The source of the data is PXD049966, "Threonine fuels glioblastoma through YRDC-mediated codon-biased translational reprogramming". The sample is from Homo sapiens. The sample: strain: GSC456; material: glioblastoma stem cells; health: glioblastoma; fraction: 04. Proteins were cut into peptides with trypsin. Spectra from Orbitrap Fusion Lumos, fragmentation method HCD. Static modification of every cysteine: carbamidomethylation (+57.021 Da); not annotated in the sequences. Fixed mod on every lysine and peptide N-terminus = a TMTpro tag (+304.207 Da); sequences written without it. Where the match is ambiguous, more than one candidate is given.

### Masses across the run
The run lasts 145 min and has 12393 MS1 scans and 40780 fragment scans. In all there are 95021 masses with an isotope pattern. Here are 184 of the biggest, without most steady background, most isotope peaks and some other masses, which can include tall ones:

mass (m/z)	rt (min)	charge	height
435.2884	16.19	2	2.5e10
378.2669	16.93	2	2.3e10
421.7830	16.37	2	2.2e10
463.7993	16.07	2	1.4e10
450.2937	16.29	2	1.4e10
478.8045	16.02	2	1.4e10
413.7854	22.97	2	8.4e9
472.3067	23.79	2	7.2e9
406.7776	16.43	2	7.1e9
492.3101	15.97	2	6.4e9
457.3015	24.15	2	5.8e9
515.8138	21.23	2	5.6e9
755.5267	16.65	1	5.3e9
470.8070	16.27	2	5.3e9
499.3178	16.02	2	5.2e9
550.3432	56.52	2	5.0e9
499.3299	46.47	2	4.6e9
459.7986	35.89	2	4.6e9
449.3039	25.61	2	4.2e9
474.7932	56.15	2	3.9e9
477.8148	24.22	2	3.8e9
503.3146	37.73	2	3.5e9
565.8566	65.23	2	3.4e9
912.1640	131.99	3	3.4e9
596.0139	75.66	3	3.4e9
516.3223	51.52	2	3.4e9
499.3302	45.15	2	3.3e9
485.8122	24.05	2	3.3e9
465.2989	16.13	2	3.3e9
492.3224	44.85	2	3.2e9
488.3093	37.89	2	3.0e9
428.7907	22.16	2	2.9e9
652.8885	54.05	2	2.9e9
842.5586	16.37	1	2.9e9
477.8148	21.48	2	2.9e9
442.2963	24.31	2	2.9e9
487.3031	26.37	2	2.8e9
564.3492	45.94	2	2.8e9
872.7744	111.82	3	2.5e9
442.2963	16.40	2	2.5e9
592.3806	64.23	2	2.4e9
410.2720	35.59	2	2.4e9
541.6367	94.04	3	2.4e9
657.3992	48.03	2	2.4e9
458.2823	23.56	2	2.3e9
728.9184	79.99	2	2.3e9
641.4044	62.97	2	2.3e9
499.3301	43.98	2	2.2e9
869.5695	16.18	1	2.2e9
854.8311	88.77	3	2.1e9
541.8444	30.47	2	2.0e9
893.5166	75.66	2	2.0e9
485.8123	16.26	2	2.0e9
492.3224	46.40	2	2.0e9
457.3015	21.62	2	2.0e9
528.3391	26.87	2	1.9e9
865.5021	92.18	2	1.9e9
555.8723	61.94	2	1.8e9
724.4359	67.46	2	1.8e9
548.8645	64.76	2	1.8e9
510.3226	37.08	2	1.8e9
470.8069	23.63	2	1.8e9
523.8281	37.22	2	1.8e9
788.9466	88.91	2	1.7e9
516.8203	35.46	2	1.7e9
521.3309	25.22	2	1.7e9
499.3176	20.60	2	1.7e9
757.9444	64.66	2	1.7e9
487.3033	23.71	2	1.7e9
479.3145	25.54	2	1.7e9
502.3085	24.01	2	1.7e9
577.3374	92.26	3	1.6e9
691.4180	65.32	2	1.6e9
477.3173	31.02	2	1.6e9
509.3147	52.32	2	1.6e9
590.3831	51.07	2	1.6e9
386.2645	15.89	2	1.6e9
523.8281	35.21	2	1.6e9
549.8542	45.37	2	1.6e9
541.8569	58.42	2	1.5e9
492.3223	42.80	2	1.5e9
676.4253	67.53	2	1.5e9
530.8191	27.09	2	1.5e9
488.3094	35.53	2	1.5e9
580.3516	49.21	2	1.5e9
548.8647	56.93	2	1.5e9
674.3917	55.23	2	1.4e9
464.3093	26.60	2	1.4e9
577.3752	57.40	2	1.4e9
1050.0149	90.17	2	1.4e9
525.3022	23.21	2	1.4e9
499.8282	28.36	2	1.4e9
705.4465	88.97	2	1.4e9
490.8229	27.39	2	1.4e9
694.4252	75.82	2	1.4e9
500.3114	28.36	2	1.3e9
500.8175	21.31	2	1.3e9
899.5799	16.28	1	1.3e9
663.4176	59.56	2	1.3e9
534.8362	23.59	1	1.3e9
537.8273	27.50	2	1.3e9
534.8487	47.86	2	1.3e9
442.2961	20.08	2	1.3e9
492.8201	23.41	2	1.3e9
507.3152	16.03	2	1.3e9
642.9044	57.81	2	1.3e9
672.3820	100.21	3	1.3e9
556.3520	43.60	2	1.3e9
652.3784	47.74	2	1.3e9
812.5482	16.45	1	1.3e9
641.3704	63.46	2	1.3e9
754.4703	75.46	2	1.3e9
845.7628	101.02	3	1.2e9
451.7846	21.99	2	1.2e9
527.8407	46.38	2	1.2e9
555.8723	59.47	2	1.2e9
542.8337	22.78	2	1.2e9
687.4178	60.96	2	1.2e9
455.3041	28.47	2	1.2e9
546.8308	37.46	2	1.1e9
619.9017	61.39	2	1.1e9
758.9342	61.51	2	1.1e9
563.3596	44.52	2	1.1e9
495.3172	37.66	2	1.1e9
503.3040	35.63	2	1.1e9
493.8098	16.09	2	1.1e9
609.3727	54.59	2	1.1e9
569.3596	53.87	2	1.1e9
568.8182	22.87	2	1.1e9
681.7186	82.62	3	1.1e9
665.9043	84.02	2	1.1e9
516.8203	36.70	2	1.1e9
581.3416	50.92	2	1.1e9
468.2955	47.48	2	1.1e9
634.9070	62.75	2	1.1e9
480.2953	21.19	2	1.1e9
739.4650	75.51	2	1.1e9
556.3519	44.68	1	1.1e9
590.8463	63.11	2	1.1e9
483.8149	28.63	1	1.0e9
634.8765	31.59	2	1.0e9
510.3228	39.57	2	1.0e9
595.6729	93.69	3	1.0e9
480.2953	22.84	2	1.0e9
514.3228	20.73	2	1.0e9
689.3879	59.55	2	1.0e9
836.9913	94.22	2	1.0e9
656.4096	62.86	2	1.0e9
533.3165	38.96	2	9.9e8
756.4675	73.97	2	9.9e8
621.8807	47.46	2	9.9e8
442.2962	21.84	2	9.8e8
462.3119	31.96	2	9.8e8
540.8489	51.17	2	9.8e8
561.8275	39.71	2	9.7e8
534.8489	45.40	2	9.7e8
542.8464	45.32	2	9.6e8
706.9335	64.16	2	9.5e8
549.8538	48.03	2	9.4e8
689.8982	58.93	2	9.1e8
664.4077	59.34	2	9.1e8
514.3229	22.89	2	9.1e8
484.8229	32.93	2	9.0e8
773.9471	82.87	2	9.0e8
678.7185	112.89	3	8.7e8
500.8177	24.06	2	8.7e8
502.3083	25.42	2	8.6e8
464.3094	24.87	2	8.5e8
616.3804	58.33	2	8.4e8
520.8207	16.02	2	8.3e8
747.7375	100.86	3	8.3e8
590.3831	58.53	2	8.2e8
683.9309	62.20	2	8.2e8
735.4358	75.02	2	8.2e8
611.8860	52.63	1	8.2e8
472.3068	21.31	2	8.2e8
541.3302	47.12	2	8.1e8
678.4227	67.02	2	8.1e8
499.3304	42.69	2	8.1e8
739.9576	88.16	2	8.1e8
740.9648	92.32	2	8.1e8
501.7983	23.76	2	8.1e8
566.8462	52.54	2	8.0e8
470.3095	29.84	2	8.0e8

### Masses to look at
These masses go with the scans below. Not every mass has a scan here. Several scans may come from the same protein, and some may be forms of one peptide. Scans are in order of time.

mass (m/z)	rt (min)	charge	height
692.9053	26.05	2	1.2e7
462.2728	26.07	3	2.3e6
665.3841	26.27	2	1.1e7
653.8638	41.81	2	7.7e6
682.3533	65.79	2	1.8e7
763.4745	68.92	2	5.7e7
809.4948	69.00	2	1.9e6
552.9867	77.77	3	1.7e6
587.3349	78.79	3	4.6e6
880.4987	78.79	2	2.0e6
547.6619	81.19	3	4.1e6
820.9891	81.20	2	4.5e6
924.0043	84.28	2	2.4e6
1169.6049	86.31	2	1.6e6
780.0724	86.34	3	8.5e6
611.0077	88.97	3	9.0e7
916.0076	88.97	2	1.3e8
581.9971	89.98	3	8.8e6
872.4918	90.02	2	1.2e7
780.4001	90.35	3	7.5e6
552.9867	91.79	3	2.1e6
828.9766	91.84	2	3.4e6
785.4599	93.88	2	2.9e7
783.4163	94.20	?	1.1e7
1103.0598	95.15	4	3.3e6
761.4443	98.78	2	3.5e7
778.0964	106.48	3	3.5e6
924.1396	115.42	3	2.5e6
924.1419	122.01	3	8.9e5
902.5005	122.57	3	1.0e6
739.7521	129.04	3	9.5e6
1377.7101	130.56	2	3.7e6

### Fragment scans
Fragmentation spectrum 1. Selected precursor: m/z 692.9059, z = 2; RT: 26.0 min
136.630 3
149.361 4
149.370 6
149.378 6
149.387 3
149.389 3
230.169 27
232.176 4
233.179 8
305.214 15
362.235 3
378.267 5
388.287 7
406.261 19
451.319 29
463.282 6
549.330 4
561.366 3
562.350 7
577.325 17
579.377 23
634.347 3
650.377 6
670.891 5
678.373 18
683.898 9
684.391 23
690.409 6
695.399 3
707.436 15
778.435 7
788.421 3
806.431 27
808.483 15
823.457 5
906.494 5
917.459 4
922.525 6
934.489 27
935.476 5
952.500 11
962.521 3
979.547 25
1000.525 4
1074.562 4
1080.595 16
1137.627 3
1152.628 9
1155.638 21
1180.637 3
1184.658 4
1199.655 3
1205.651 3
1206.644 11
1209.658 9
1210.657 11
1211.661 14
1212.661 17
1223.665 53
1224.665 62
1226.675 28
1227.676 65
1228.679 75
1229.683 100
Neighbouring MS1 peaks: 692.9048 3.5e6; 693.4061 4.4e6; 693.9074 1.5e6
Explained peaks: 451.319 is y(1) | 579.377 is y(2) | 707.436 is y(3) | 808.483 is y(4) | 922.525 is y(5) | 979.547 is y(6) | 406.261 is b(1) | 463.282 is b(2) | 577.325 is b(3) | 678.373 is b(4) | 806.431 is b(5) | 934.489 is b(6) | 561.366 is y(2)-H2O | 562.350 is y(2)-NH3 | 690.409 is y(3)-NH3 | 962.521 is y(6)-NH3 | 788.421 is b(5)-H2O | 917.459 is b(6)-NH3 | 378.267 is a(1) | 549.330 is a(3) | 650.377 is a(4) | 778.435 is a(5) | 906.494 is a(6) | 683.898 is prec-H2O++ | 684.391 is prec-NH3++ | 305.214 is tag ion
Top hit: TGNTQQK
ID confidence: firm, 99%

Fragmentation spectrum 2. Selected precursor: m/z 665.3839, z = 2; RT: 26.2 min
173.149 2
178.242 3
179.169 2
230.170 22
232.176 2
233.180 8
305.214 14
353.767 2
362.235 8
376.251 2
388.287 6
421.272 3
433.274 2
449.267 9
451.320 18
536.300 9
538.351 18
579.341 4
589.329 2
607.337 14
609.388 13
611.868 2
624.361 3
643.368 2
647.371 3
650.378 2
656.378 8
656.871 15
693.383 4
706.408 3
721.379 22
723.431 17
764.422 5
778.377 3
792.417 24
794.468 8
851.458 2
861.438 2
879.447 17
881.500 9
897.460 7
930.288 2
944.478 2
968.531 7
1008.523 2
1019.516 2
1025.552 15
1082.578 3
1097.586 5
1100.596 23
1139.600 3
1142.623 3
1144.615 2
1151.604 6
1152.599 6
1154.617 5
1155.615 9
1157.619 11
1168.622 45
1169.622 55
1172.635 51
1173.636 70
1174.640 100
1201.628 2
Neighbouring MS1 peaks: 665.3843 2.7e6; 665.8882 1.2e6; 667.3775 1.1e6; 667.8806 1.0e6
Explained peaks: 451.320 is y(1) | 538.351 is y(2) | 609.388 is y(3) | 723.431 is y(4) | 794.468 is y(5) | 881.500 is y(6) | 968.531 is y(7) | 362.235 is b(1) | 449.267 is b(2) | 536.300 is b(3) | 607.337 is b(4) | 721.379 is b(5) | 792.417 is b(6) | 879.447 is b(7) | 706.408 is y(4)-NH3 | 589.329 is b(4)-H2O | 861.438 is b(7)-H2O | 421.272 is a(2) | 579.341 is a(4) | 693.383 is a(5) | 764.422 is a(6) | 851.458 is a(7) | 656.378 is prec-H2O++ | 656.871 is prec-NH3++ | 305.214 is tag ion
Top hit: GSSANASK
ID confidence: firm, 99%

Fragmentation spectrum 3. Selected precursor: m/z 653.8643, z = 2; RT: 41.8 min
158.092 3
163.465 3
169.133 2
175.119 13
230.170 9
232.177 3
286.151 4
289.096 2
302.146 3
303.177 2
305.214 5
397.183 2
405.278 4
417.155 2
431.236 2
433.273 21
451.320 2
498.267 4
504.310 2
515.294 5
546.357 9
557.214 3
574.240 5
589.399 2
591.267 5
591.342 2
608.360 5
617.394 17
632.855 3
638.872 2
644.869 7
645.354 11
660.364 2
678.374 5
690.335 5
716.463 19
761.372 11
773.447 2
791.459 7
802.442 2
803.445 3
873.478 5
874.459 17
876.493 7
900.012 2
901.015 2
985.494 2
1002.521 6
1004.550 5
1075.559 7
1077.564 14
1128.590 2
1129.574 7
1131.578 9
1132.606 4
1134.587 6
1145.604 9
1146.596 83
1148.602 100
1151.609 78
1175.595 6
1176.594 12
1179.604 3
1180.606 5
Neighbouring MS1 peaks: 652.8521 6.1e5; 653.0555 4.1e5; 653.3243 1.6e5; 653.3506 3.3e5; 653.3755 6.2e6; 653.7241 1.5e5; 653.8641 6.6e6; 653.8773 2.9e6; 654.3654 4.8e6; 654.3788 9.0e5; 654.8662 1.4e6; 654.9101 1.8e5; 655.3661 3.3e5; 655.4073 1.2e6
Explained peaks: 175.119 is y(1) | 303.177 is y(2) | 431.236 is y(3) | 591.267 is y(4) | 690.335 is y(5) | 761.372 is y(6) | 874.459 is y(7) | 433.273 is b(1) | 546.357 is b(2) | 617.394 is b(3) | 716.463 is b(4) | 876.493 is b(5) | 1004.550 is b(6) | 1132.606 is b(7) | 158.092 is y(1)-NH3 | 286.151 is y(2)-NH3 | 574.240 is y(4)-NH3 | 405.278 is a(1) | 589.399 is a(3) | 645.354 is prec-NH3++ | 417.155 is CQQ internal | 305.214 is tag ion
Top hit: QLAVCQQR
ID confidence: firm, 99%

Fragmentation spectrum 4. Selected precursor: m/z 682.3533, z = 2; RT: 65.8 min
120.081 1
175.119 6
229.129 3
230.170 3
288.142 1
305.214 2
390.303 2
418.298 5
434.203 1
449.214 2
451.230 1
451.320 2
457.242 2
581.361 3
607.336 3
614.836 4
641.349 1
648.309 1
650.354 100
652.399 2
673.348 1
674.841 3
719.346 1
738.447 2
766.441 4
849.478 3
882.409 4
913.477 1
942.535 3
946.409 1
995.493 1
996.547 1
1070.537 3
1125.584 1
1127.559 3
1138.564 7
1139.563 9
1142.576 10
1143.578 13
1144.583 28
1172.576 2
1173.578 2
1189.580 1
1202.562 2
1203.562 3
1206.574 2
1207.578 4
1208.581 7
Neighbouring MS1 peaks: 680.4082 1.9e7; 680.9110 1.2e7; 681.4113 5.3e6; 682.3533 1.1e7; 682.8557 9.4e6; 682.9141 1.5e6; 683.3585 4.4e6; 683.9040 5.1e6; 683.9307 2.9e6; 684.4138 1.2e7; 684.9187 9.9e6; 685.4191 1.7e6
Explained peaks: 175.119 is y(1) | 451.230 is y(3) | 946.409 is y(7) | 418.298 is b(1) | 581.361 is b(2) | 652.399 is b(3) | 766.441 is b(4) | 913.477 is b(5) | 1189.580 is b(7) | 434.203 is y(3)-NH3 | 648.309 is y(5)-CH4SO | 719.346 is y(6)-CH4SO | 882.409 is y(7)-CH4SO | 849.478 is b(5)-CH4SO | 996.547 is b(6)-CH4SO | 1125.584 is b(7)-CH4SO | 390.303 is a(1) | 738.447 is a(4) | 650.354 is prec-CH4SO++ | 673.348 is prec-H2O++ | 120.081 is imm(F) | 305.214 is tag ion
Top hit: LYANM[+15.9949]FER
ID confidence: good, 90%

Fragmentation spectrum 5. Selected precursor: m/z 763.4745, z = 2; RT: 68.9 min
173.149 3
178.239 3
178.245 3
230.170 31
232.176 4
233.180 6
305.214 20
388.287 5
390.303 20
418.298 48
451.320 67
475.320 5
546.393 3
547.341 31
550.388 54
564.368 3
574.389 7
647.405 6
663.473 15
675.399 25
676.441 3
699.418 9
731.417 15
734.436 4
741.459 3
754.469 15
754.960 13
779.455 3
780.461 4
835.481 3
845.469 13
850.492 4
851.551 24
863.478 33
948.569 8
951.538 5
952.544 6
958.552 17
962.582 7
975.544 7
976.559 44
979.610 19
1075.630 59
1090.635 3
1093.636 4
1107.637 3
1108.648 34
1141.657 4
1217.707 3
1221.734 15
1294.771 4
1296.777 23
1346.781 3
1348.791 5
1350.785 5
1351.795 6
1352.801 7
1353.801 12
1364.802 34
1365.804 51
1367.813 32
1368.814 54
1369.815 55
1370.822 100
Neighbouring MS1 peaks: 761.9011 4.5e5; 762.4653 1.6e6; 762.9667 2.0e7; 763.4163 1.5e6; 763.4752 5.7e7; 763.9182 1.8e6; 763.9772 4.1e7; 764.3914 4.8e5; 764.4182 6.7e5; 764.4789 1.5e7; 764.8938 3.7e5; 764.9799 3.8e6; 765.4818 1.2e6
Explained peaks: 451.320 is y(1) | 550.388 is y(2) | 663.473 is y(3) | 851.551 is y(5) | 979.610 is y(6) | 1108.648 is y(7) | 418.298 is b(1) | 547.341 is b(2) | 675.399 is b(3) | 863.478 is b(5) | 976.559 is b(6) | 1075.630 is b(7) | 962.582 is y(6)-NH3 | 1090.635 is y(7)-H2O | 845.469 is b(5)-H2O | 958.552 is b(6)-H2O | 390.303 is a(1) | 647.405 is a(3) | 835.481 is a(5) | 948.569 is a(6) | 754.469 is prec-H2O++ | 754.960 is prec-NH3++ | 305.214 is tag ion
Top hit: LEQSTIVK
ID confidence: firm, 99%
Probably co-isolated: LGVTANDVK/2 at m/z 762.97, with 475.320 is b(2) | 574.389 is b(3) | 779.455 is y(4) | 850.492 is y(5) | 951.538 is y(6) | 975.544 is b(7) | 1107.637 is y(8)

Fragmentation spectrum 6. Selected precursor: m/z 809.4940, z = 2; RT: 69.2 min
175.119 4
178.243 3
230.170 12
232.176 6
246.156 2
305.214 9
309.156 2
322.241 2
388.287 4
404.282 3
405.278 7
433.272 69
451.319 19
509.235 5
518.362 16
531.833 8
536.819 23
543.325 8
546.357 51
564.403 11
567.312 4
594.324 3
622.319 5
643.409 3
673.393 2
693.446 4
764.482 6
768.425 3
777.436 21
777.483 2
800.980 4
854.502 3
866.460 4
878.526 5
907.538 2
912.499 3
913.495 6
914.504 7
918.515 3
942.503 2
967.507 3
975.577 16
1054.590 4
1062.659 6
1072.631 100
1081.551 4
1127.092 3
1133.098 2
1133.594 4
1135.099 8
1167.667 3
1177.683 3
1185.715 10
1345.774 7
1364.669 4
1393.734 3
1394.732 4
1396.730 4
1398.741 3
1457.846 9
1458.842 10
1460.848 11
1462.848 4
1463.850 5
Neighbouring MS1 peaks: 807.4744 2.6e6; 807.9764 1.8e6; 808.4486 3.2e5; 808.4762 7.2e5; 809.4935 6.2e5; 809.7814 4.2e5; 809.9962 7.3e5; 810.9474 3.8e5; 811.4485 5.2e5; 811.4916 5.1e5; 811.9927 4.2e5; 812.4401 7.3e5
Explained peaks: 451.319 is y(1) | 564.403 is y(2) | 693.446 is y(3) | 764.482 is y(4) | 878.526 is y(5) | 975.577 is y(6) | 1072.631 is y(7) | 536.819 is y(7)++ | 1185.715 is y(8) | 433.272 is b(1) | 546.357 is b(2) | 643.409 is b(3) | 854.502 is b(5) | 1054.590 is b(7) | 1167.667 is b(8) | 907.538 is b(6)-H2O | 405.278 is a(1) | 518.362 is a(2) | 800.980 is prec-NH3++ | 309.156 is PPN internal | 509.235 is PPNAE internal | 622.319 is PPNAEL internal | 305.214 is tag ion
Top hit: QIPPNAELK
ID confidence: firm, 99%

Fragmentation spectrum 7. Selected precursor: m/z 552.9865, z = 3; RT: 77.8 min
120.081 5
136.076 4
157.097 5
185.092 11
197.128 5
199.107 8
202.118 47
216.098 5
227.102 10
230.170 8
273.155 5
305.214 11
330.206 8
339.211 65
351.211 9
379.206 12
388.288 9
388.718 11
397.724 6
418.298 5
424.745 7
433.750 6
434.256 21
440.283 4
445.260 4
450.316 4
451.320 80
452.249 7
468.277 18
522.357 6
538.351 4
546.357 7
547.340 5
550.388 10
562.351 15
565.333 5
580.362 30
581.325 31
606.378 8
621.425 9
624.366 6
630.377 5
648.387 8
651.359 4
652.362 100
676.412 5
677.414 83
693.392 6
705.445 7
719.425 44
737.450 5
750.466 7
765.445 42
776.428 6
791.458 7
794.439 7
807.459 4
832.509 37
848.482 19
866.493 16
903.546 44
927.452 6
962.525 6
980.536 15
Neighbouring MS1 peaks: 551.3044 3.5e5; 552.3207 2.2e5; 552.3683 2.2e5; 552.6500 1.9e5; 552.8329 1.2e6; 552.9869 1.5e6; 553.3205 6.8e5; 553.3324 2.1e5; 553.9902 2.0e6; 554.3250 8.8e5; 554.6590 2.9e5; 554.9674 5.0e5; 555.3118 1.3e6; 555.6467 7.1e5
Explained peaks: 451.320 is y(1) | 580.362 is y(2) | 677.414 is y(3) | 339.211 is y(3)++ | 791.458 is y(4) | 434.256 is b(1) | 581.325 is b(2) | 652.362 is b(3) | 765.445 is b(4) | 866.493 is b(5) | 980.536 is b(6) | 562.351 is y(2)-H2O | 330.206 is y(3)-H2O++ | 848.482 is b(5)-H2O | 962.525 is b(6)-H2O | 624.366 is a(3) | 737.450 is a(4) | 199.107 is PE-CO internal | 216.098 is TN internal | 227.102 is PE internal | 120.081 is imm(F) | 305.214 is tag ion
Top hit: EFALTNPEK
ID confidence: firm, 99%

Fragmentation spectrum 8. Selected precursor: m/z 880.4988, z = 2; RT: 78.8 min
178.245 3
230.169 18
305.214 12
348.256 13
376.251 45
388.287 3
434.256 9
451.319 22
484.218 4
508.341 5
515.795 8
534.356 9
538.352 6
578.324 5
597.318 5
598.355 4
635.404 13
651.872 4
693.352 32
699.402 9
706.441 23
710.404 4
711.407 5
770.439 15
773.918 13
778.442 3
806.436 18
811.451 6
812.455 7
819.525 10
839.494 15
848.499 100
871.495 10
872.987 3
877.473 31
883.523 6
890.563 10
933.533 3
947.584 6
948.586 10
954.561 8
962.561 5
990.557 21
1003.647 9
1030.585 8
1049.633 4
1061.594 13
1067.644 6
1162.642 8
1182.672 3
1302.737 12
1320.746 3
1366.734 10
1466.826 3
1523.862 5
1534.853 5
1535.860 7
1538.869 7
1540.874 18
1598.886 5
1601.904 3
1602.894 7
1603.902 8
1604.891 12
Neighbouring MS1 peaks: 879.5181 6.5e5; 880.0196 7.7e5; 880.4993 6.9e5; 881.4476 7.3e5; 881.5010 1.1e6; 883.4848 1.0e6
Explained peaks: 451.319 is y(1) | 598.355 is y(2) | 699.402 is y(3) | 770.439 is y(4) | 883.523 is y(5) | 954.561 is y(6) | 1067.644 is y(7) | 1182.672 is y(8) | 376.251 is b(1) | 578.324 is b(2) | 693.352 is b(3) | 806.436 is b(4) | 877.473 is b(5) | 990.557 is b(6) | 1061.594 is b(7) | 1162.642 is b(8) | 534.356 is y(2)-CH4SO | 635.404 is y(3)-CH4SO | 706.441 is y(4)-CH4SO | 819.525 is y(5)-CH4SO | 890.563 is y(6)-CH4SO | 1003.647 is y(7)-CH4SO | 1049.633 is y(7)-H2O | 1320.746 is y(9)-CH4SO | 1366.734 is y(9)-H2O | 348.256 is a(1) | 778.442 is a(4) | 962.561 is a(6) | 848.499 is prec-CH4SO++ | 871.495 is prec-H2O++ | 305.214 is tag ion
Top hit: AW[+15.9949]DIAIATM[+15.9949]K
ID confidence: good, 90%

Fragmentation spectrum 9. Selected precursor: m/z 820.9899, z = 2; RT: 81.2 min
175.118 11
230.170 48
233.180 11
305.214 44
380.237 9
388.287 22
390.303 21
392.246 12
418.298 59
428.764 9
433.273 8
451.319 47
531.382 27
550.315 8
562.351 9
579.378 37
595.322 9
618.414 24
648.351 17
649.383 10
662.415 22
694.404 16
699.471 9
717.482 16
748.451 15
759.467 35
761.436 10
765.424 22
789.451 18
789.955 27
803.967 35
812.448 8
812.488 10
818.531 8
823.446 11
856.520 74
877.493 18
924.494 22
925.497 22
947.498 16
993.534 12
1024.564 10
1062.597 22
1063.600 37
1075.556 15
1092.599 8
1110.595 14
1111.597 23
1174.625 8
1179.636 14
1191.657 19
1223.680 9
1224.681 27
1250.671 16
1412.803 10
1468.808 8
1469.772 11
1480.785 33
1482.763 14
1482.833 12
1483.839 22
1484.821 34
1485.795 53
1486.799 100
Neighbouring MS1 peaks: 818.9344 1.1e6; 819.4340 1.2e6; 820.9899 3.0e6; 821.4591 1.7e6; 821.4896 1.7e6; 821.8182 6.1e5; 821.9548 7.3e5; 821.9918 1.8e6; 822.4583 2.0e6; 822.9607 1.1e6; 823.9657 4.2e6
Explained peaks: 451.319 is y(1) | 579.378 is y(2) | 694.404 is y(3) | 823.446 is y(4) | 924.494 is y(5) | 1110.595 is y(7) | 1223.680 is y(8) | 418.298 is b(1) | 531.382 is b(2) | 618.414 is b(3) | 717.482 is b(4) | 818.531 is b(5) | 1062.597 is b(7) | 562.351 is y(2)-NH3 | 699.471 is b(4)-H2O | 390.303 is a(1) | 305.214 is tag ion | 925.497 is y(5) iso1
Top hit: LLSVTEDQK
ID confidence: firm, 99%
Probably co-isolated: IDDIADGAVKPPPNK/3 at m/z 821.49, with 648.351 is b(3) | 662.415 is y(3) | 759.467 is y(4) | 761.436 is b(4) | 856.520 is y(5) | 947.498 is b(6) | 1075.556 is b(8) | 1174.625 is b(9)

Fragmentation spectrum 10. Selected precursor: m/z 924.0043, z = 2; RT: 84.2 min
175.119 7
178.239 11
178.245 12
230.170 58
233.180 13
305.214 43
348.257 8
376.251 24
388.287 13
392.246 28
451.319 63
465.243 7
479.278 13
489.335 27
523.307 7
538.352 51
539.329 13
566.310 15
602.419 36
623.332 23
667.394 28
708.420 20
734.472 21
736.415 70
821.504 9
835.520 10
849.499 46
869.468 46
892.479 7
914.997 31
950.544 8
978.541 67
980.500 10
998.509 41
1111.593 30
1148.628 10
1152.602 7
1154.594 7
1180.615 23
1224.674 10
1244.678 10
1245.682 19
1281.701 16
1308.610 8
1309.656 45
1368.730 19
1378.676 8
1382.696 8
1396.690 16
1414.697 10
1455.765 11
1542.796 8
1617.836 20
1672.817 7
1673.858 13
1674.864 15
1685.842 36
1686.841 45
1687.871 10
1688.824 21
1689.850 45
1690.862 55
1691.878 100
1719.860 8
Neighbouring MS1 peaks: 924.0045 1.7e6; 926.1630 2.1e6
Explained peaks: 451.319 is y(1) | 538.352 is y(2) | 667.394 is y(3) | 869.468 is y(4) | 998.509 is y(5) | 1111.593 is y(6) | 1224.674 is y(7) | 1281.701 is y(8) | 1368.730 is y(9) | 1455.765 is y(10) | 392.246 is b(1) | 479.278 is b(2) | 566.310 is b(3) | 623.332 is b(4) | 736.415 is b(5) | 849.499 is b(6) | 978.541 is b(7) | 1180.615 is b(8) | 1309.656 is b(9) | 1396.690 is b(10) | 980.500 is y(5)-H2O | 1378.676 is b(10)-H2O | 708.420 is a(5) | 821.504 is a(6) | 950.544 is a(7) | 914.997 is prec-H2O++ | 305.214 is tag ion
Top hit: SSSGLLEW[+15.9949]ESK
ID confidence: good, 90%

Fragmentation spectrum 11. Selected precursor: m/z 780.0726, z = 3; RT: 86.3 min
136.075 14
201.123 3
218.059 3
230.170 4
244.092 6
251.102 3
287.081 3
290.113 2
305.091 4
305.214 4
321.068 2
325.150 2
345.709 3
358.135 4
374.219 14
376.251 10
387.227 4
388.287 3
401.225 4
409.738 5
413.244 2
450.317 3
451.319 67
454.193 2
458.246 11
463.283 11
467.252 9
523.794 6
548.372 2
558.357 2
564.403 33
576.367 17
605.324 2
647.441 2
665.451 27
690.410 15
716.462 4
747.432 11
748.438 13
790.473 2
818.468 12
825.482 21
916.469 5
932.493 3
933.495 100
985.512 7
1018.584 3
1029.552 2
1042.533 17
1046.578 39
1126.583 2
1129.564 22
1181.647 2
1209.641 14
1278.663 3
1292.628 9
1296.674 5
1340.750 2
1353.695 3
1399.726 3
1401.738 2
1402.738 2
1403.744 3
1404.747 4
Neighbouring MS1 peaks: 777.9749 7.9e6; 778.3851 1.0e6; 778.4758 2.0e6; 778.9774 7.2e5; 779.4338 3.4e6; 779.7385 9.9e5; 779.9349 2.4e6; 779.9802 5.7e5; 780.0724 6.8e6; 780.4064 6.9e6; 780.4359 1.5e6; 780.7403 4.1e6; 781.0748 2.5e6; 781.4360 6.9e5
Explained peaks: 451.319 is y(1) | 564.403 is y(2) | 665.451 is y(3) | 825.482 is y(4) | 413.244 is y(4)++ | 985.512 is y(5) | 1042.533 is y(6) | 1129.564 is y(7) | 1292.628 is y(8) | 376.251 is b(1) | 463.283 is b(2) | 576.367 is b(3) | 690.410 is b(4) | 747.432 is b(5) | 818.468 is b(6) | 933.495 is b(7) | 1046.578 is b(8) | 1209.641 is b(9) | 1296.674 is b(10) | 1353.695 is b(11) | 647.441 is y(3)-H2O | 558.357 is b(3)-H2O | 916.469 is b(7)-NH3 | 1029.552 is b(8)-NH3 | 1278.663 is b(10)-H2O | 548.372 is a(3) | 790.473 is a(6) | 1018.584 is a(8) | 1181.647 is a(9) | 201.123 is SL internal | 218.059 is GC internal | 244.092 is GAD internal | 251.102 is YS internal | 287.081 is SGC-H2O internal | 305.091 is SGC internal | 321.068 is CC internal | 358.135 is NGAD internal | 136.075 is imm(Y) | 305.214 is tag ion
Top hit: ASLNGADIYSGCCTLK
ID confidence: firm, 99%

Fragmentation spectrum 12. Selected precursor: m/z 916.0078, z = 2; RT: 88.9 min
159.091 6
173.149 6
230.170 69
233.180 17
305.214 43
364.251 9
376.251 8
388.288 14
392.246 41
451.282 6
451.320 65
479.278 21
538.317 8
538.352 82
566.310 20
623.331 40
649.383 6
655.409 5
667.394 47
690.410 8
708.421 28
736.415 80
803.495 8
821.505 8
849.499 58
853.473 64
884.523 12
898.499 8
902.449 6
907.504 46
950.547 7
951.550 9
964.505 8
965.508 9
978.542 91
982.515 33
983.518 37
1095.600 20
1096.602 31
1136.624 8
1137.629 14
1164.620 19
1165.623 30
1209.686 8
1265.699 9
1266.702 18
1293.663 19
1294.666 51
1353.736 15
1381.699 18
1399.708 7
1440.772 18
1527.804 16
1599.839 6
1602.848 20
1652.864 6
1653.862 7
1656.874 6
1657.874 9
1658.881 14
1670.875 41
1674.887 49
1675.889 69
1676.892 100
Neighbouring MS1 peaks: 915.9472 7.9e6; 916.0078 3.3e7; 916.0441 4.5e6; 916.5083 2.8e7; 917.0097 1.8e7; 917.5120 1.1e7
Against scan 10, the neutral mass is about 15.99 Da lighter. The peaks in common include that scan's b(3), b(4), b(5), b(6), b(7), y(1), y(2) and y(3). Shifted by that mass: that scan's b(8) to 1164.620, b(9) to 1293.663, y(4) to 853.473, y(5) to 982.515, y(6) to 1095.600.
Explained peaks: 451.320 is y(1) | 538.352 is y(2) | 667.394 is y(3) | 853.473 is y(4) | 982.515 is y(5) | 1095.600 is y(6) | 1265.699 is y(8) | 392.246 is b(1) | 479.278 is b(2) | 566.310 is b(3) | 623.331 is b(4) | 736.415 is b(5) | 849.499 is b(6) | 978.542 is b(7) | 1164.620 is b(8) | 1293.663 is b(9) | 649.383 is y(3)-H2O | 964.505 is y(5)-H2O | 364.251 is a(1) | 451.282 is a(2) | 538.317 is a(3) | 708.421 is a(5) | 821.505 is a(6) | 950.547 is a(7) | 1136.624 is a(8) | 159.091 is imm(W) | 305.214 is tag ion | 965.508 is y(5)-H2O iso1 | 983.518 is y(5) iso1
Top hit: SSSGLLEWESK
ID confidence: firm, 99%

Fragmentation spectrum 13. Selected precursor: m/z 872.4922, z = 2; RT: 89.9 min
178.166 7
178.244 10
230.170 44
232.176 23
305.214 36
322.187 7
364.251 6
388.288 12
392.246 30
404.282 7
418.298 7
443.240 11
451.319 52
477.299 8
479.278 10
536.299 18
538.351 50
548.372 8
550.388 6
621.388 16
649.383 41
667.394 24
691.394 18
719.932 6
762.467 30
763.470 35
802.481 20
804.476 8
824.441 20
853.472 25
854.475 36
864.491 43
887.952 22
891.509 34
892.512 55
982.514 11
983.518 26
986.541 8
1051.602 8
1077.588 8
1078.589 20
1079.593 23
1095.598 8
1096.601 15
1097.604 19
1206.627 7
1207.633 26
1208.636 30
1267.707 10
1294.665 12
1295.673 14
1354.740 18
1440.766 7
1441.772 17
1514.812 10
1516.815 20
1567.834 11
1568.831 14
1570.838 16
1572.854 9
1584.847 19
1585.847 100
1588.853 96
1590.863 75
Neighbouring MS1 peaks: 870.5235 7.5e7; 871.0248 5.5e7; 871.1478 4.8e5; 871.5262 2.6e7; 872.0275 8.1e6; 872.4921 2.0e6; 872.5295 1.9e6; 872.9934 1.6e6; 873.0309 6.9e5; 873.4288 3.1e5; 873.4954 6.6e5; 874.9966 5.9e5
Against scan 12, this peptide measures about 87.03 Da lighter. The peaks in common include scan 12's b(1), b(2), y(1), y(2), y(3), y(4), y(5) and y(6). Moved by the same mass: scan 12's b(4) to 536.299 (b(3) here), b(5) to 649.383 (b(4) here), b(6) to 762.467 (b(5) here), b(7) to 891.509 (b(6) here), b(8) to 1077.588 (b(7) here).
Explained peaks: 451.319 is y(1) | 538.351 is y(2) | 667.394 is y(3) | 853.472 is y(4) | 982.514 is y(5) | 1095.598 is y(6) | 392.246 is b(1) | 479.278 is b(2) | 536.299 is b(3) | 649.383 is b(4) | 762.467 is b(5) | 891.509 is b(6) | 1077.588 is b(7) | 1206.627 is b(8) | 364.251 is a(1) | 621.388 is a(4) | 305.214 is tag ion
Top hit: SSGLLEWESK
ID confidence: firm, 99%

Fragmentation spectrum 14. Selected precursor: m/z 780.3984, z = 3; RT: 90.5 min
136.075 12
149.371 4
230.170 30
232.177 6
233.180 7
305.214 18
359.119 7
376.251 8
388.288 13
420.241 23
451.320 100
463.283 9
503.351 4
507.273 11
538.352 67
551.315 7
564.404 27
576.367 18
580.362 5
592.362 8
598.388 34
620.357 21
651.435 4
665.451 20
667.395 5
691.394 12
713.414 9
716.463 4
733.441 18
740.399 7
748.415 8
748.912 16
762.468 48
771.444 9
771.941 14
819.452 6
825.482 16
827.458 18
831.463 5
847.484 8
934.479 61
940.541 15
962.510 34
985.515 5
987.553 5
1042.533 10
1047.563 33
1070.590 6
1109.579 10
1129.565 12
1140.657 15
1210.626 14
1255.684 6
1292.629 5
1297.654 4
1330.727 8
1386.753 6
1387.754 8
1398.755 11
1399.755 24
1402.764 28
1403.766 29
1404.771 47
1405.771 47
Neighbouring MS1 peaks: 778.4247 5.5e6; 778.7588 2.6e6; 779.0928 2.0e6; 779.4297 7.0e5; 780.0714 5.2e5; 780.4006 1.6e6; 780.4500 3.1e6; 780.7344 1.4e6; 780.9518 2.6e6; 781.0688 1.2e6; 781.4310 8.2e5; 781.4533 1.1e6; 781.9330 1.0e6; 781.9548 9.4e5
Relative to scan 11, the neutral mass is about 0.98 Da heavier. The peaks in common include that scan's y(1), y(2), y(3), y(4), y(5), y(6), y(7) and y(8). Shifted by that mass: that scan's b(4) to 691.394, b(5) to 748.415, b(6) to 819.452, b(7) to 934.479, b(8) to 1047.563.
Explained peaks: 451.320 is y(1) | 564.404 is y(2) | 665.451 is y(3) | 825.482 is y(4) | 985.515 is y(5) | 1042.533 is y(6) | 1129.565 is y(7) | 1292.629 is y(8) | 376.251 is b(1) | 463.283 is b(2) | 576.367 is b(3) | 691.394 is b(4) | 748.415 is b(5) | 819.452 is b(6) | 934.479 is b(7) | 1047.563 is b(8) | 1210.626 is b(9) | 1297.654 is b(10) | 359.119 is N[+0.9840]GAD internal | 136.075 is imm(Y) | 305.214 is tag ion
Top hit: ASLN[+0.9840]GADIYSGCCTLK
ID confidence: firm, 99%

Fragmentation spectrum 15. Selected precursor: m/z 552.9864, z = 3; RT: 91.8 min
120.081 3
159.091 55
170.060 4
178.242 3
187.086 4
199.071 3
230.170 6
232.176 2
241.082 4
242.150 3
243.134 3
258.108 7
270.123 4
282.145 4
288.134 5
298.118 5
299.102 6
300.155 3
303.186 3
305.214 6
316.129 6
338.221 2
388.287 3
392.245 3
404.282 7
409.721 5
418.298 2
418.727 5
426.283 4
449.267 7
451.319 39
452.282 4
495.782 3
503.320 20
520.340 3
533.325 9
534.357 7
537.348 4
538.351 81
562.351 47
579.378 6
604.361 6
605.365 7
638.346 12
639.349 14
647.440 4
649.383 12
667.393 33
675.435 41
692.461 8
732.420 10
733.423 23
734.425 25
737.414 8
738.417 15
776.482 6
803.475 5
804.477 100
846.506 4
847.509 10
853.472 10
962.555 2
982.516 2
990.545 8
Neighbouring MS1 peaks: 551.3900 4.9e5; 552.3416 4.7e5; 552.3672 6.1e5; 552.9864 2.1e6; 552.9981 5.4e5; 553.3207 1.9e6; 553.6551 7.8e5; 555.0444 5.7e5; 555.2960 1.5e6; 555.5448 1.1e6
Against scan 13, this peptide measures about 87.03 Da lighter. The peaks in common include that scan's b(1), y(1), y(2), y(3), y(4) and y(5). Shifted by that mass: that scan's b(3) to 449.267 (b(2) here), b(4) to 562.351 (b(3) here), b(5) to 675.435 (b(4) here), b(6) to 804.477 (b(5) here).
Explained peaks: 451.319 is y(1) | 538.351 is y(2) | 667.393 is y(3) | 853.472 is y(4) | 982.516 is y(5) | 392.245 is b(1) | 449.267 is b(2) | 562.351 is b(3) | 675.435 is b(4) | 804.477 is b(5) | 520.340 is y(2)-H2O | 649.383 is y(3)-H2O | 418.727 is y(4)-NH3++ | 534.357 is a(3) | 647.440 is a(4) | 776.482 is a(5) | 243.134 is LE internal | 288.134 is EW-CO internal | 298.118 is EW-H2O internal | 316.129 is EW internal | 159.091 is imm(W) | 305.214 is tag ion
Top hit: SGLLEWESK
ID confidence: firm, 99%

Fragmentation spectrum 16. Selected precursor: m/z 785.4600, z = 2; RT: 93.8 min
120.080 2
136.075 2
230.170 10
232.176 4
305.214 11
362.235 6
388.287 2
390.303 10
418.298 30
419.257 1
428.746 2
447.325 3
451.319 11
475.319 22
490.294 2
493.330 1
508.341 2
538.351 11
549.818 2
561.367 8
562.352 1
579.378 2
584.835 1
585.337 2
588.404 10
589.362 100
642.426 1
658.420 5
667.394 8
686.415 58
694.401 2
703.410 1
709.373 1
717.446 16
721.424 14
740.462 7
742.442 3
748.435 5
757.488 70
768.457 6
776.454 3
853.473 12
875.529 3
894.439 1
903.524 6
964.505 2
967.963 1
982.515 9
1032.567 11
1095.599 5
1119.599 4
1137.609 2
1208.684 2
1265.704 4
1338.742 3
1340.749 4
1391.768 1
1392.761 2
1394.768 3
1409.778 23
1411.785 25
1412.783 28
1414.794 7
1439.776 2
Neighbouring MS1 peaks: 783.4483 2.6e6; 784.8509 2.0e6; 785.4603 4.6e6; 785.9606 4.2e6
Against scan 15, the neutral mass is about 87.03 Da lighter. Recurring here: that scan's y(1), y(2), y(3), y(4) and y(5). Moved by the same mass: scan 15's b(2) to 362.235 (b(1) here), b(3) to 475.319 (b(2) here), b(4) to 588.404 (b(3) here), b(5) to 717.446 (b(4) here).
Explained peaks: 451.319 is y(1) | 538.351 is y(2) | 667.394 is y(3) | 853.473 is y(4) | 982.515 is y(5) | 1095.599 is y(6) | 1208.684 is y(7) | 362.235 is b(1) | 475.319 is b(2) | 588.404 is b(3) | 717.446 is b(4) | 903.524 is b(5) | 1032.567 is b(6) | 1119.599 is b(7) | 964.505 is y(5)-H2O | 447.325 is a(2) | 875.529 is a(5) | 776.454 is prec-H2O++ | 305.214 is tag ion
Top hit: GLLEWESK
ID confidence: firm, 99%

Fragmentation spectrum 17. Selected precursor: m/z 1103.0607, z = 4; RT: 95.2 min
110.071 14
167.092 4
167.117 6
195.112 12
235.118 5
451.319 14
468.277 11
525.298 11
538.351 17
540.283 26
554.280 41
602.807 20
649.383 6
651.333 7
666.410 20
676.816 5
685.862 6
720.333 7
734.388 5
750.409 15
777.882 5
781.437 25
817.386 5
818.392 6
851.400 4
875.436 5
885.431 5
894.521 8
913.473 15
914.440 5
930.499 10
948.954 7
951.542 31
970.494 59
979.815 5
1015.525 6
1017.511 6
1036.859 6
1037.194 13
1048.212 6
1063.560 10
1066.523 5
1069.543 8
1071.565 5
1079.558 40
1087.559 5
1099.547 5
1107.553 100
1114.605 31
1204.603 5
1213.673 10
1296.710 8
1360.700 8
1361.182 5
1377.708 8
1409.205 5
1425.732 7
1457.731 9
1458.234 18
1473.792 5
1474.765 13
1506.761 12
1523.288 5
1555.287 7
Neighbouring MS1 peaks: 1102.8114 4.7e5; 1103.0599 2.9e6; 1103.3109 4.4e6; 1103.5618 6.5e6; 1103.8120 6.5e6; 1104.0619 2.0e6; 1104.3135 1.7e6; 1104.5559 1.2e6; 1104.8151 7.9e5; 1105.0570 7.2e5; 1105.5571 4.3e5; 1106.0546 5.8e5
Explained peaks: 451.319 is y(1) | 538.351 is y(2) | 666.410 is y(3) | 781.437 is y(4) | 894.521 is y(5) | 951.542 is y(6) | 1114.605 is y(7) | 1213.673 is y(8) | 1360.700 is y(9) | 1473.792 is y(10) | 1409.205 is y(23)++ | 1457.731 is y(24)++ | 1036.859 is y(26)+++ | 468.277 is b(1) | 525.298 is b(2) | 750.409 is b(4) | 913.473 is b(5) | 970.494 is b(6) | 1107.553 is b(7) | 554.280 is b(7)++ | 1204.603 is b(8) | 602.807 is b(8)++ | 651.333 is b(9)++ | 649.383 is y(3)-NH3 | 1296.710 is y(9)-CH4SO | 1425.732 is y(24)-CH4SO++ | 1079.558 is a(7) | 167.117 is PP-CO internal | 195.112 is PP internal | 235.118 is HP internal | 110.071 is imm(H) | 1037.194 is y(26)+++ iso1 | 1458.234 is y(24)++ iso1
Top hit: YGPQYGHPPPPPPPPEYGPHADSPVLM[+15.9949]VYGLDQSK
ID confidence: firm, 99%

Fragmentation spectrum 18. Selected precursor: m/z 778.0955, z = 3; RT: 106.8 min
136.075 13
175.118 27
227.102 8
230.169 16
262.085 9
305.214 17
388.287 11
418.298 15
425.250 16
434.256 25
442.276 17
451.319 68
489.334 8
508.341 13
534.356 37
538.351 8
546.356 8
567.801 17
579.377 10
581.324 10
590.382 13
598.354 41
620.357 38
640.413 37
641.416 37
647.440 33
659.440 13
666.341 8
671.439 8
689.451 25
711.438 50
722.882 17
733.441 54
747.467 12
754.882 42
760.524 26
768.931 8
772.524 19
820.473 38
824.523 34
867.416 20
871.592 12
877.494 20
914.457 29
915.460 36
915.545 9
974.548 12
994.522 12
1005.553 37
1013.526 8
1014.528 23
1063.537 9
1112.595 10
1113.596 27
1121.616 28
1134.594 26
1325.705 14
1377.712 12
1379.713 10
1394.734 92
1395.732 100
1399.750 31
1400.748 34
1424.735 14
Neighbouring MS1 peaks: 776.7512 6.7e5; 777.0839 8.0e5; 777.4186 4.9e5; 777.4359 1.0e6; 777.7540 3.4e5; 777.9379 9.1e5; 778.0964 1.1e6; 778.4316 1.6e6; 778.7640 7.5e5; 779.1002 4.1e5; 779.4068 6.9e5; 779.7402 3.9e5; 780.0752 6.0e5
Explained peaks: 451.319 is y(1) | 598.354 is y(2) | 711.438 is y(3) | 824.523 is y(4) | 418.298 is b(1) | 620.357 is b(3) | 733.441 is b(4) | 820.473 is b(5) | 877.494 is b(6) | 1005.553 is b(7) | 1134.594 is b(8) | 534.356 is y(2)-CH4SO | 581.324 is y(2)-NH3 | 647.440 is y(3)-CH4SO | 760.524 is y(4)-CH4SO | 305.214 is tag ion
Top hit: LSDISGQEM[+15.9949]NLLLM[+15.9949]K
ID confidence: firm, 99%

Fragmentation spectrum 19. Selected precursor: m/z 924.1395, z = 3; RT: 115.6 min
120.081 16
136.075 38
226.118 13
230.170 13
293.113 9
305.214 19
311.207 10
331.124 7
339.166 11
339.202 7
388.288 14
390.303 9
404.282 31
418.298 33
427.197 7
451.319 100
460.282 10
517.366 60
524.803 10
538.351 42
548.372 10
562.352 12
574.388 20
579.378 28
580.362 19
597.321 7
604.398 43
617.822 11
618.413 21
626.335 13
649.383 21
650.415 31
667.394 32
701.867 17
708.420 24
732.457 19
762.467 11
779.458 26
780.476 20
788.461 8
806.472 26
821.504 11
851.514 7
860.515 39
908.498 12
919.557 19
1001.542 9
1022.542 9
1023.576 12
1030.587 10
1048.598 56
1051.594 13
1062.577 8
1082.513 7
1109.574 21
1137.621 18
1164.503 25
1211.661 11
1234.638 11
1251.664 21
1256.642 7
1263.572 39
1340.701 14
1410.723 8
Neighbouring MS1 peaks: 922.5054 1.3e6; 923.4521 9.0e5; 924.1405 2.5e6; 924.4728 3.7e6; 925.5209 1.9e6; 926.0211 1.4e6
Explained peaks: 451.319 is y(1) | 579.378 is y(2) | 650.415 is y(3) | 779.458 is y(4) | 908.498 is y(5) | 1022.542 is y(6) | 1109.574 is y(7) | 1256.642 is y(8) | 418.298 is b(1) | 517.366 is b(2) | 604.398 is b(3) | 806.472 is b(4) | 919.557 is b(5) | 1048.598 is b(6) | 1211.661 is b(7) | 1340.701 is b(8) | 562.352 is y(2)-NH3 | 788.461 is b(4)-H2O | 1030.587 is b(6)-H2O | 390.303 is a(1) | 293.113 is EY internal | 331.124 is SNE internal | 120.081 is imm(F) | 136.075 is imm(Y) | 305.214 is tag ion
Top hit: IVSW[+15.9949]LEYESSFSNEEAQK
ID confidence: good, 90%

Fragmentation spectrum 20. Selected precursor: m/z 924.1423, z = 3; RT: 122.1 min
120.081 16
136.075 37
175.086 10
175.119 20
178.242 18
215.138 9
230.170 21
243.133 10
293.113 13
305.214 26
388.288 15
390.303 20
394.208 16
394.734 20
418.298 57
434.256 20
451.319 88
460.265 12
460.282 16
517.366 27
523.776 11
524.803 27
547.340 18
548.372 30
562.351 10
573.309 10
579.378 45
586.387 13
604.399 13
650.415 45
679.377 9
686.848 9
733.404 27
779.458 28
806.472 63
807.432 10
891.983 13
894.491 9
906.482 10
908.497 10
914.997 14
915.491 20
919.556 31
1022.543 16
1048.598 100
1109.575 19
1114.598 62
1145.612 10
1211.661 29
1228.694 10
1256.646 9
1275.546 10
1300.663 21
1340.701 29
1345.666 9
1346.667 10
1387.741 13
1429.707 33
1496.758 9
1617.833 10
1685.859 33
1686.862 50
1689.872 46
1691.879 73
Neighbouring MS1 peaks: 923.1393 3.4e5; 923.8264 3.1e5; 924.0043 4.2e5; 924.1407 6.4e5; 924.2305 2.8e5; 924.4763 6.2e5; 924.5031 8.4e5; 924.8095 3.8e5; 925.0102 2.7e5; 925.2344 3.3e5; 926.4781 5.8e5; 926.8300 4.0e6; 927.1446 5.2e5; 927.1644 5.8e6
The same precursor as scan 19, but 6 min later. The peaks in common include that scan's y(1), y(2), y(3), y(4), y(5), y(6), y(7) and y(8).
Explained peaks: 451.319 is y(1) | 579.378 is y(2) | 650.415 is y(3) | 779.458 is y(4) | 908.497 is y(5) | 1022.543 is y(6) | 1109.575 is y(7) | 1256.646 is y(8) | 418.298 is b(1) | 517.366 is b(2) | 604.399 is b(3) | 806.472 is b(4) | 919.556 is b(5) | 1048.598 is b(6) | 1211.661 is b(7) | 1340.701 is b(8) | 562.351 is y(2)-NH3 | 586.387 is b(3)-H2O | 1496.758 is b(10)-H2O | 390.303 is a(1) | 215.138 is LE-CO internal | 243.133 is LE internal | 293.113 is EY internal | 120.081 is imm(F) | 136.075 is imm(Y) | 305.214 is tag ion
Top hit: IVSW[+15.9949]LEYESSFSNEEAQK
ID confidence: good, 90%

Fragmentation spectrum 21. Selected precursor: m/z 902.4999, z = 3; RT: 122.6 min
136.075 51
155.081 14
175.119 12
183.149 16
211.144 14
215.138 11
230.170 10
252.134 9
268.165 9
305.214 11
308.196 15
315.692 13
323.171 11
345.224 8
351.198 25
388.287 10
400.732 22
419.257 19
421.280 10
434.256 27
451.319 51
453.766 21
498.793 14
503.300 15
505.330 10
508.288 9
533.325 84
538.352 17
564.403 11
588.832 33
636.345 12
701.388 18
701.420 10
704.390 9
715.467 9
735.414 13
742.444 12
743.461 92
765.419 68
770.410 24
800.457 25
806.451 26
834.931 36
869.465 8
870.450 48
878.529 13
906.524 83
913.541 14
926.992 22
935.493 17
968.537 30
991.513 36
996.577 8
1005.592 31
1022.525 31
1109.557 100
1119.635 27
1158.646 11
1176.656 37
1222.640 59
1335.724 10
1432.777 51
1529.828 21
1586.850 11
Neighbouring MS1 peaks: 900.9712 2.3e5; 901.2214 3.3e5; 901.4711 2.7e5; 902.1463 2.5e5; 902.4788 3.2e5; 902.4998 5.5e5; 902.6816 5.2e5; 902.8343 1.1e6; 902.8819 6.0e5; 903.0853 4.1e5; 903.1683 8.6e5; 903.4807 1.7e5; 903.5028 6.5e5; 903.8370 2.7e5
Explained peaks: 175.119 is y(1) | 345.224 is y(3) | 508.288 is y(4) | 636.345 is y(5) | 735.414 is y(6) | 806.451 is y(7) | 935.493 is y(8) | 1022.525 is y(9) | 1109.557 is y(10) | 1222.640 is y(11) | 1335.724 is y(12) | 1432.777 is y(13) | 1529.828 is y(14) | 765.419 is y(14)++ | 1586.850 is y(15) | 434.256 is b(1) | 533.325 is b(2) | 743.461 is b(4) | 906.524 is b(5) | 1005.592 is b(6) | 1119.635 is b(7) | 1176.656 is b(8) | 1158.646 is b(8)-H2O | 505.330 is a(2) | 715.467 is a(4) | 878.529 is a(5) | 155.081 is GP internal | 183.149 is PL-CO internal | 211.144 is PL internal | 252.134 is GPP internal | 308.196 is PPI internal | 421.280 is PPII internal | 136.075 is imm(Y) | 305.214 is tag ion
Top hit: EVPLYVNGPPIISSEAVQYAVR
ID confidence: firm, 99%

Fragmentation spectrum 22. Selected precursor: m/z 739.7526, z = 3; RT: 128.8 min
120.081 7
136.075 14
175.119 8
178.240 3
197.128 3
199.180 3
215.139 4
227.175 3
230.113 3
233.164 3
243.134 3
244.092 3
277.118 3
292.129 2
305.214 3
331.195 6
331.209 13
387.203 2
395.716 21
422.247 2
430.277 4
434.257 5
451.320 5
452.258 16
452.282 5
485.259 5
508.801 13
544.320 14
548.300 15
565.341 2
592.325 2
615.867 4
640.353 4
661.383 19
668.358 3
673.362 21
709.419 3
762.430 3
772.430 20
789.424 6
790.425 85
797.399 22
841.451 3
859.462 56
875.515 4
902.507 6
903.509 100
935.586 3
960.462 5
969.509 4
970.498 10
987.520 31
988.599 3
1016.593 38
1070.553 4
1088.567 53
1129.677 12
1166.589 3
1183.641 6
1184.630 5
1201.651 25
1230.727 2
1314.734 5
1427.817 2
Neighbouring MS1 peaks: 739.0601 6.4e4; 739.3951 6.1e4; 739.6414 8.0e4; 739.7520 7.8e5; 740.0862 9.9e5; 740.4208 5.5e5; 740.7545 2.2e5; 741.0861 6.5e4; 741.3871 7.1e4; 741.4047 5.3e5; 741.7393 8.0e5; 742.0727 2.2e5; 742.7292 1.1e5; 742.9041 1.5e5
Explained peaks: 175.119 is y(1) | 331.209 is y(3) | 430.277 is y(4) | 544.320 is y(5) | 673.362 is y(6) | 772.430 is y(7) | 859.462 is y(8) | 987.520 is y(9) | 1088.567 is y(10) | 1201.651 is y(11) | 1314.734 is y(12) | 1427.817 is y(13) | 434.257 is b(1) | 548.300 is b(2) | 661.383 is b(3) | 790.425 is b(4) | 903.509 is b(5) | 1016.593 is b(6) | 1129.677 is b(7) | 1230.727 is b(8) | 841.451 is y(8)-H2O | 969.509 is y(9)-H2O | 970.498 is y(9)-NH3 | 485.259 is y(9)-H2O++ | 1070.553 is y(10)-H2O | 1183.641 is y(11)-H2O | 1184.630 is y(11)-NH3 | 592.325 is y(11)-H2O++ | 762.430 is a(4) | 875.515 is a(5) | 988.599 is a(6) | 197.128 is LT-H2O internal | 199.180 is LI-CO internal | 215.139 is LT internal | 227.175 is LI internal | 230.113 is TQ internal | 243.134 is LE internal | 244.092 is EN internal | 305.214 is tag ion
Top hit: ENLELILTQSVENVGVR
ID confidence: firm, 99%

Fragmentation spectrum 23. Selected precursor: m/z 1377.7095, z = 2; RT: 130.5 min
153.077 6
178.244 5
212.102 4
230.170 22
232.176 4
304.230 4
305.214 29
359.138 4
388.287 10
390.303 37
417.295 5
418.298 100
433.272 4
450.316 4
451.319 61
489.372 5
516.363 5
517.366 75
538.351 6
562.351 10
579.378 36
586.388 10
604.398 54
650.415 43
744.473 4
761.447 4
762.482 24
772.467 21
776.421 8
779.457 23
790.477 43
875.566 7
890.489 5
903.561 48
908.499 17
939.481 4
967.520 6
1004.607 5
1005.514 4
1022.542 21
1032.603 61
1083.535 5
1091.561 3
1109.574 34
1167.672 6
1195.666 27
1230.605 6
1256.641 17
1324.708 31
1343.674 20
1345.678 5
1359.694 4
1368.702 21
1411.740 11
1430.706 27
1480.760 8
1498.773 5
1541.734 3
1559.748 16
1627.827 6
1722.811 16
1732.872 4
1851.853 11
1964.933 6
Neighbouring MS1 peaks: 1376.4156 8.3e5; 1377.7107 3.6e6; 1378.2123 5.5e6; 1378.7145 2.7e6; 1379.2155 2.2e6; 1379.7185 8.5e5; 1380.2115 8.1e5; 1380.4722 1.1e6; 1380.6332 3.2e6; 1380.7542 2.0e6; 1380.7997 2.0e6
Against scan 19, the neutral mass is about 15.99 Da lighter. Recurring here: that scan's y(1), y(2), y(3), y(4), y(5), y(6), y(7) and y(8). Shifted by that mass: that scan's b(4) to 790.477, b(5) to 903.561, b(6) to 1032.603, b(7) to 1195.666, b(8) to 1324.708.
Explained peaks: 451.319 is y(1) | 579.378 is y(2) | 650.415 is y(3) | 779.457 is y(4) | 908.499 is y(5) | 1022.542 is y(6) | 1109.574 is y(7) | 1256.641 is y(8) | 1343.674 is y(9) | 1430.706 is y(10) | 1559.748 is y(11) | 1722.811 is y(12) | 1851.853 is y(13) | 1964.933 is y(14) | 418.298 is b(1) | 517.366 is b(2) | 604.398 is b(3) | 790.477 is b(4) | 903.561 is b(5) | 1032.603 is b(6) | 1195.666 is b(7) | 1324.708 is b(8) | 1411.740 is b(9) | 1498.773 is b(10) | 1732.872 is b(12) | 562.351 is y(2)-NH3 | 761.447 is y(4)-H2O | 890.489 is y(5)-H2O | 1005.514 is y(6)-NH3 | 1091.561 is y(7)-H2O | 1541.734 is y(11)-H2O | 586.388 is b(3)-H2O | 772.467 is b(4)-H2O | 1480.760 is b(10)-H2O | 1627.827 is b(11)-H2O | 390.303 is a(1) | 489.372 is a(2) | 762.482 is a(4) | 875.566 is a(5) | 1004.607 is a(6) | 1167.672 is a(7) | 1368.702 is prec-H2O++ | 305.214 is tag ion
Top hit: IVSWLEYESSFSNEEAQK
ID confidence: firm, 99%

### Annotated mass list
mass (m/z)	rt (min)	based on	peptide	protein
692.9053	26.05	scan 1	TGNTQQK	ZFYVE19
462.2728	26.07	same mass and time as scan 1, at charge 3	TGNTQQK	ZFYVE19
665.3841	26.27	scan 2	GSSANASK	ZFYVE19
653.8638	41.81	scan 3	QLAVCQQR	FKBP4
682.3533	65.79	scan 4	LYANM[+15.9949]FER	FKBP4
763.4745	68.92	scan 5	LEQSTIVK	FKBP4
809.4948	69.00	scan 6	QIPPNAELK	FKBP4
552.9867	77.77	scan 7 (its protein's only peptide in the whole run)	EFALTNPEK	SIL1 (rests on one peptide)
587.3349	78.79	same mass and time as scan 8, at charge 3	AW[+15.9949]DIAIATM[+15.9949]K	FKBP4
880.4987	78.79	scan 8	AW[+15.9949]DIAIATM[+15.9949]K	FKBP4
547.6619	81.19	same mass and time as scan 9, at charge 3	LLSVTEDQK	FOCAD
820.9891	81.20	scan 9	LLSVTEDQK	FOCAD
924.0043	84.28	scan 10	SSSGLLEW[+15.9949]ESK	HNRNPL
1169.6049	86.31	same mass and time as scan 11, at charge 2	ASLNGADIYSGCCTLK	HNRNPL
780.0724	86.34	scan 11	ASLNGADIYSGCCTLK	HNRNPL
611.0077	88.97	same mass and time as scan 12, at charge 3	SSSGLLEWESK	HNRNPL
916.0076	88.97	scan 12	SSSGLLEWESK	HNRNPL
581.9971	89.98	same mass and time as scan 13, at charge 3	SSGLLEWESK	HNRNPL
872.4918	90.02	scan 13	SSGLLEWESK	HNRNPL
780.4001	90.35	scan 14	ASLN[+0.9840]GADIYSGCCTLK	HNRNPL
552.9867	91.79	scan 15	SGLLEWESK	HNRNPL
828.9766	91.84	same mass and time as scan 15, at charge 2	SGLLEWESK	HNRNPL
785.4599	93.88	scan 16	GLLEWESK	HNRNPL
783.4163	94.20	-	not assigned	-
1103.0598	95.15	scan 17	YGPQYGHPPPPPPPPEYGPHADSPVLM[+15.9949]VYGLDQSK	HNRNPL
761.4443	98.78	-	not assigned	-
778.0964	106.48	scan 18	LSDISGQEM[+15.9949]NLLLM[+15.9949]K	FOCAD
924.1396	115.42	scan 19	IVSW[+15.9949]LEYESSFSNEEAQK	FKBP4
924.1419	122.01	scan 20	IVSW[+15.9949]LEYESSFSNEEAQK	FKBP4
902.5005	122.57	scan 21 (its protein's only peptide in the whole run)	EVPLYVNGPPIISSEAVQYAVR	KIRREL1 (rests on one peptide)
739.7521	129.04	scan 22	ENLELILTQSVENVGVR	MRPL9
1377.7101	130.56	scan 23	IVSWLEYESSFSNEEAQK	FKBP4

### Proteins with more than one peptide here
- Scans 1 and 2: 2 peptides of Abscission/NoCut checkpoint regulator (ZFYVE19, Q96K21). These scans cover residues 117-123 and 135-142 of its 471 residues.
- Scans 3, 4, 5, 6, 8, 19, 20 and 23: 6 peptides of Peptidyl-prolyl cis-trans isomerase FKBP4 (FKBP4, Q02790). These scans cover residues 89-98, 236-244, 267-274, 296-313, 392-399 and 410-417 of its 459 residues.
- Scans 9 and 18: 2 peptides of Focadhesin (FOCAD, Q5VW36). These scans cover residues 335-343 and 1105-1119 of its 1801 residues.
- Scans 10, 11, 12, 13, 14, 15, 16 and 17: 6 peptides of Heterogeneous nuclear ribonucleoprotein L (HNRNPL, P14866). These scans cover residues 249-264, 359-393 and 542-552 of its 589 residues.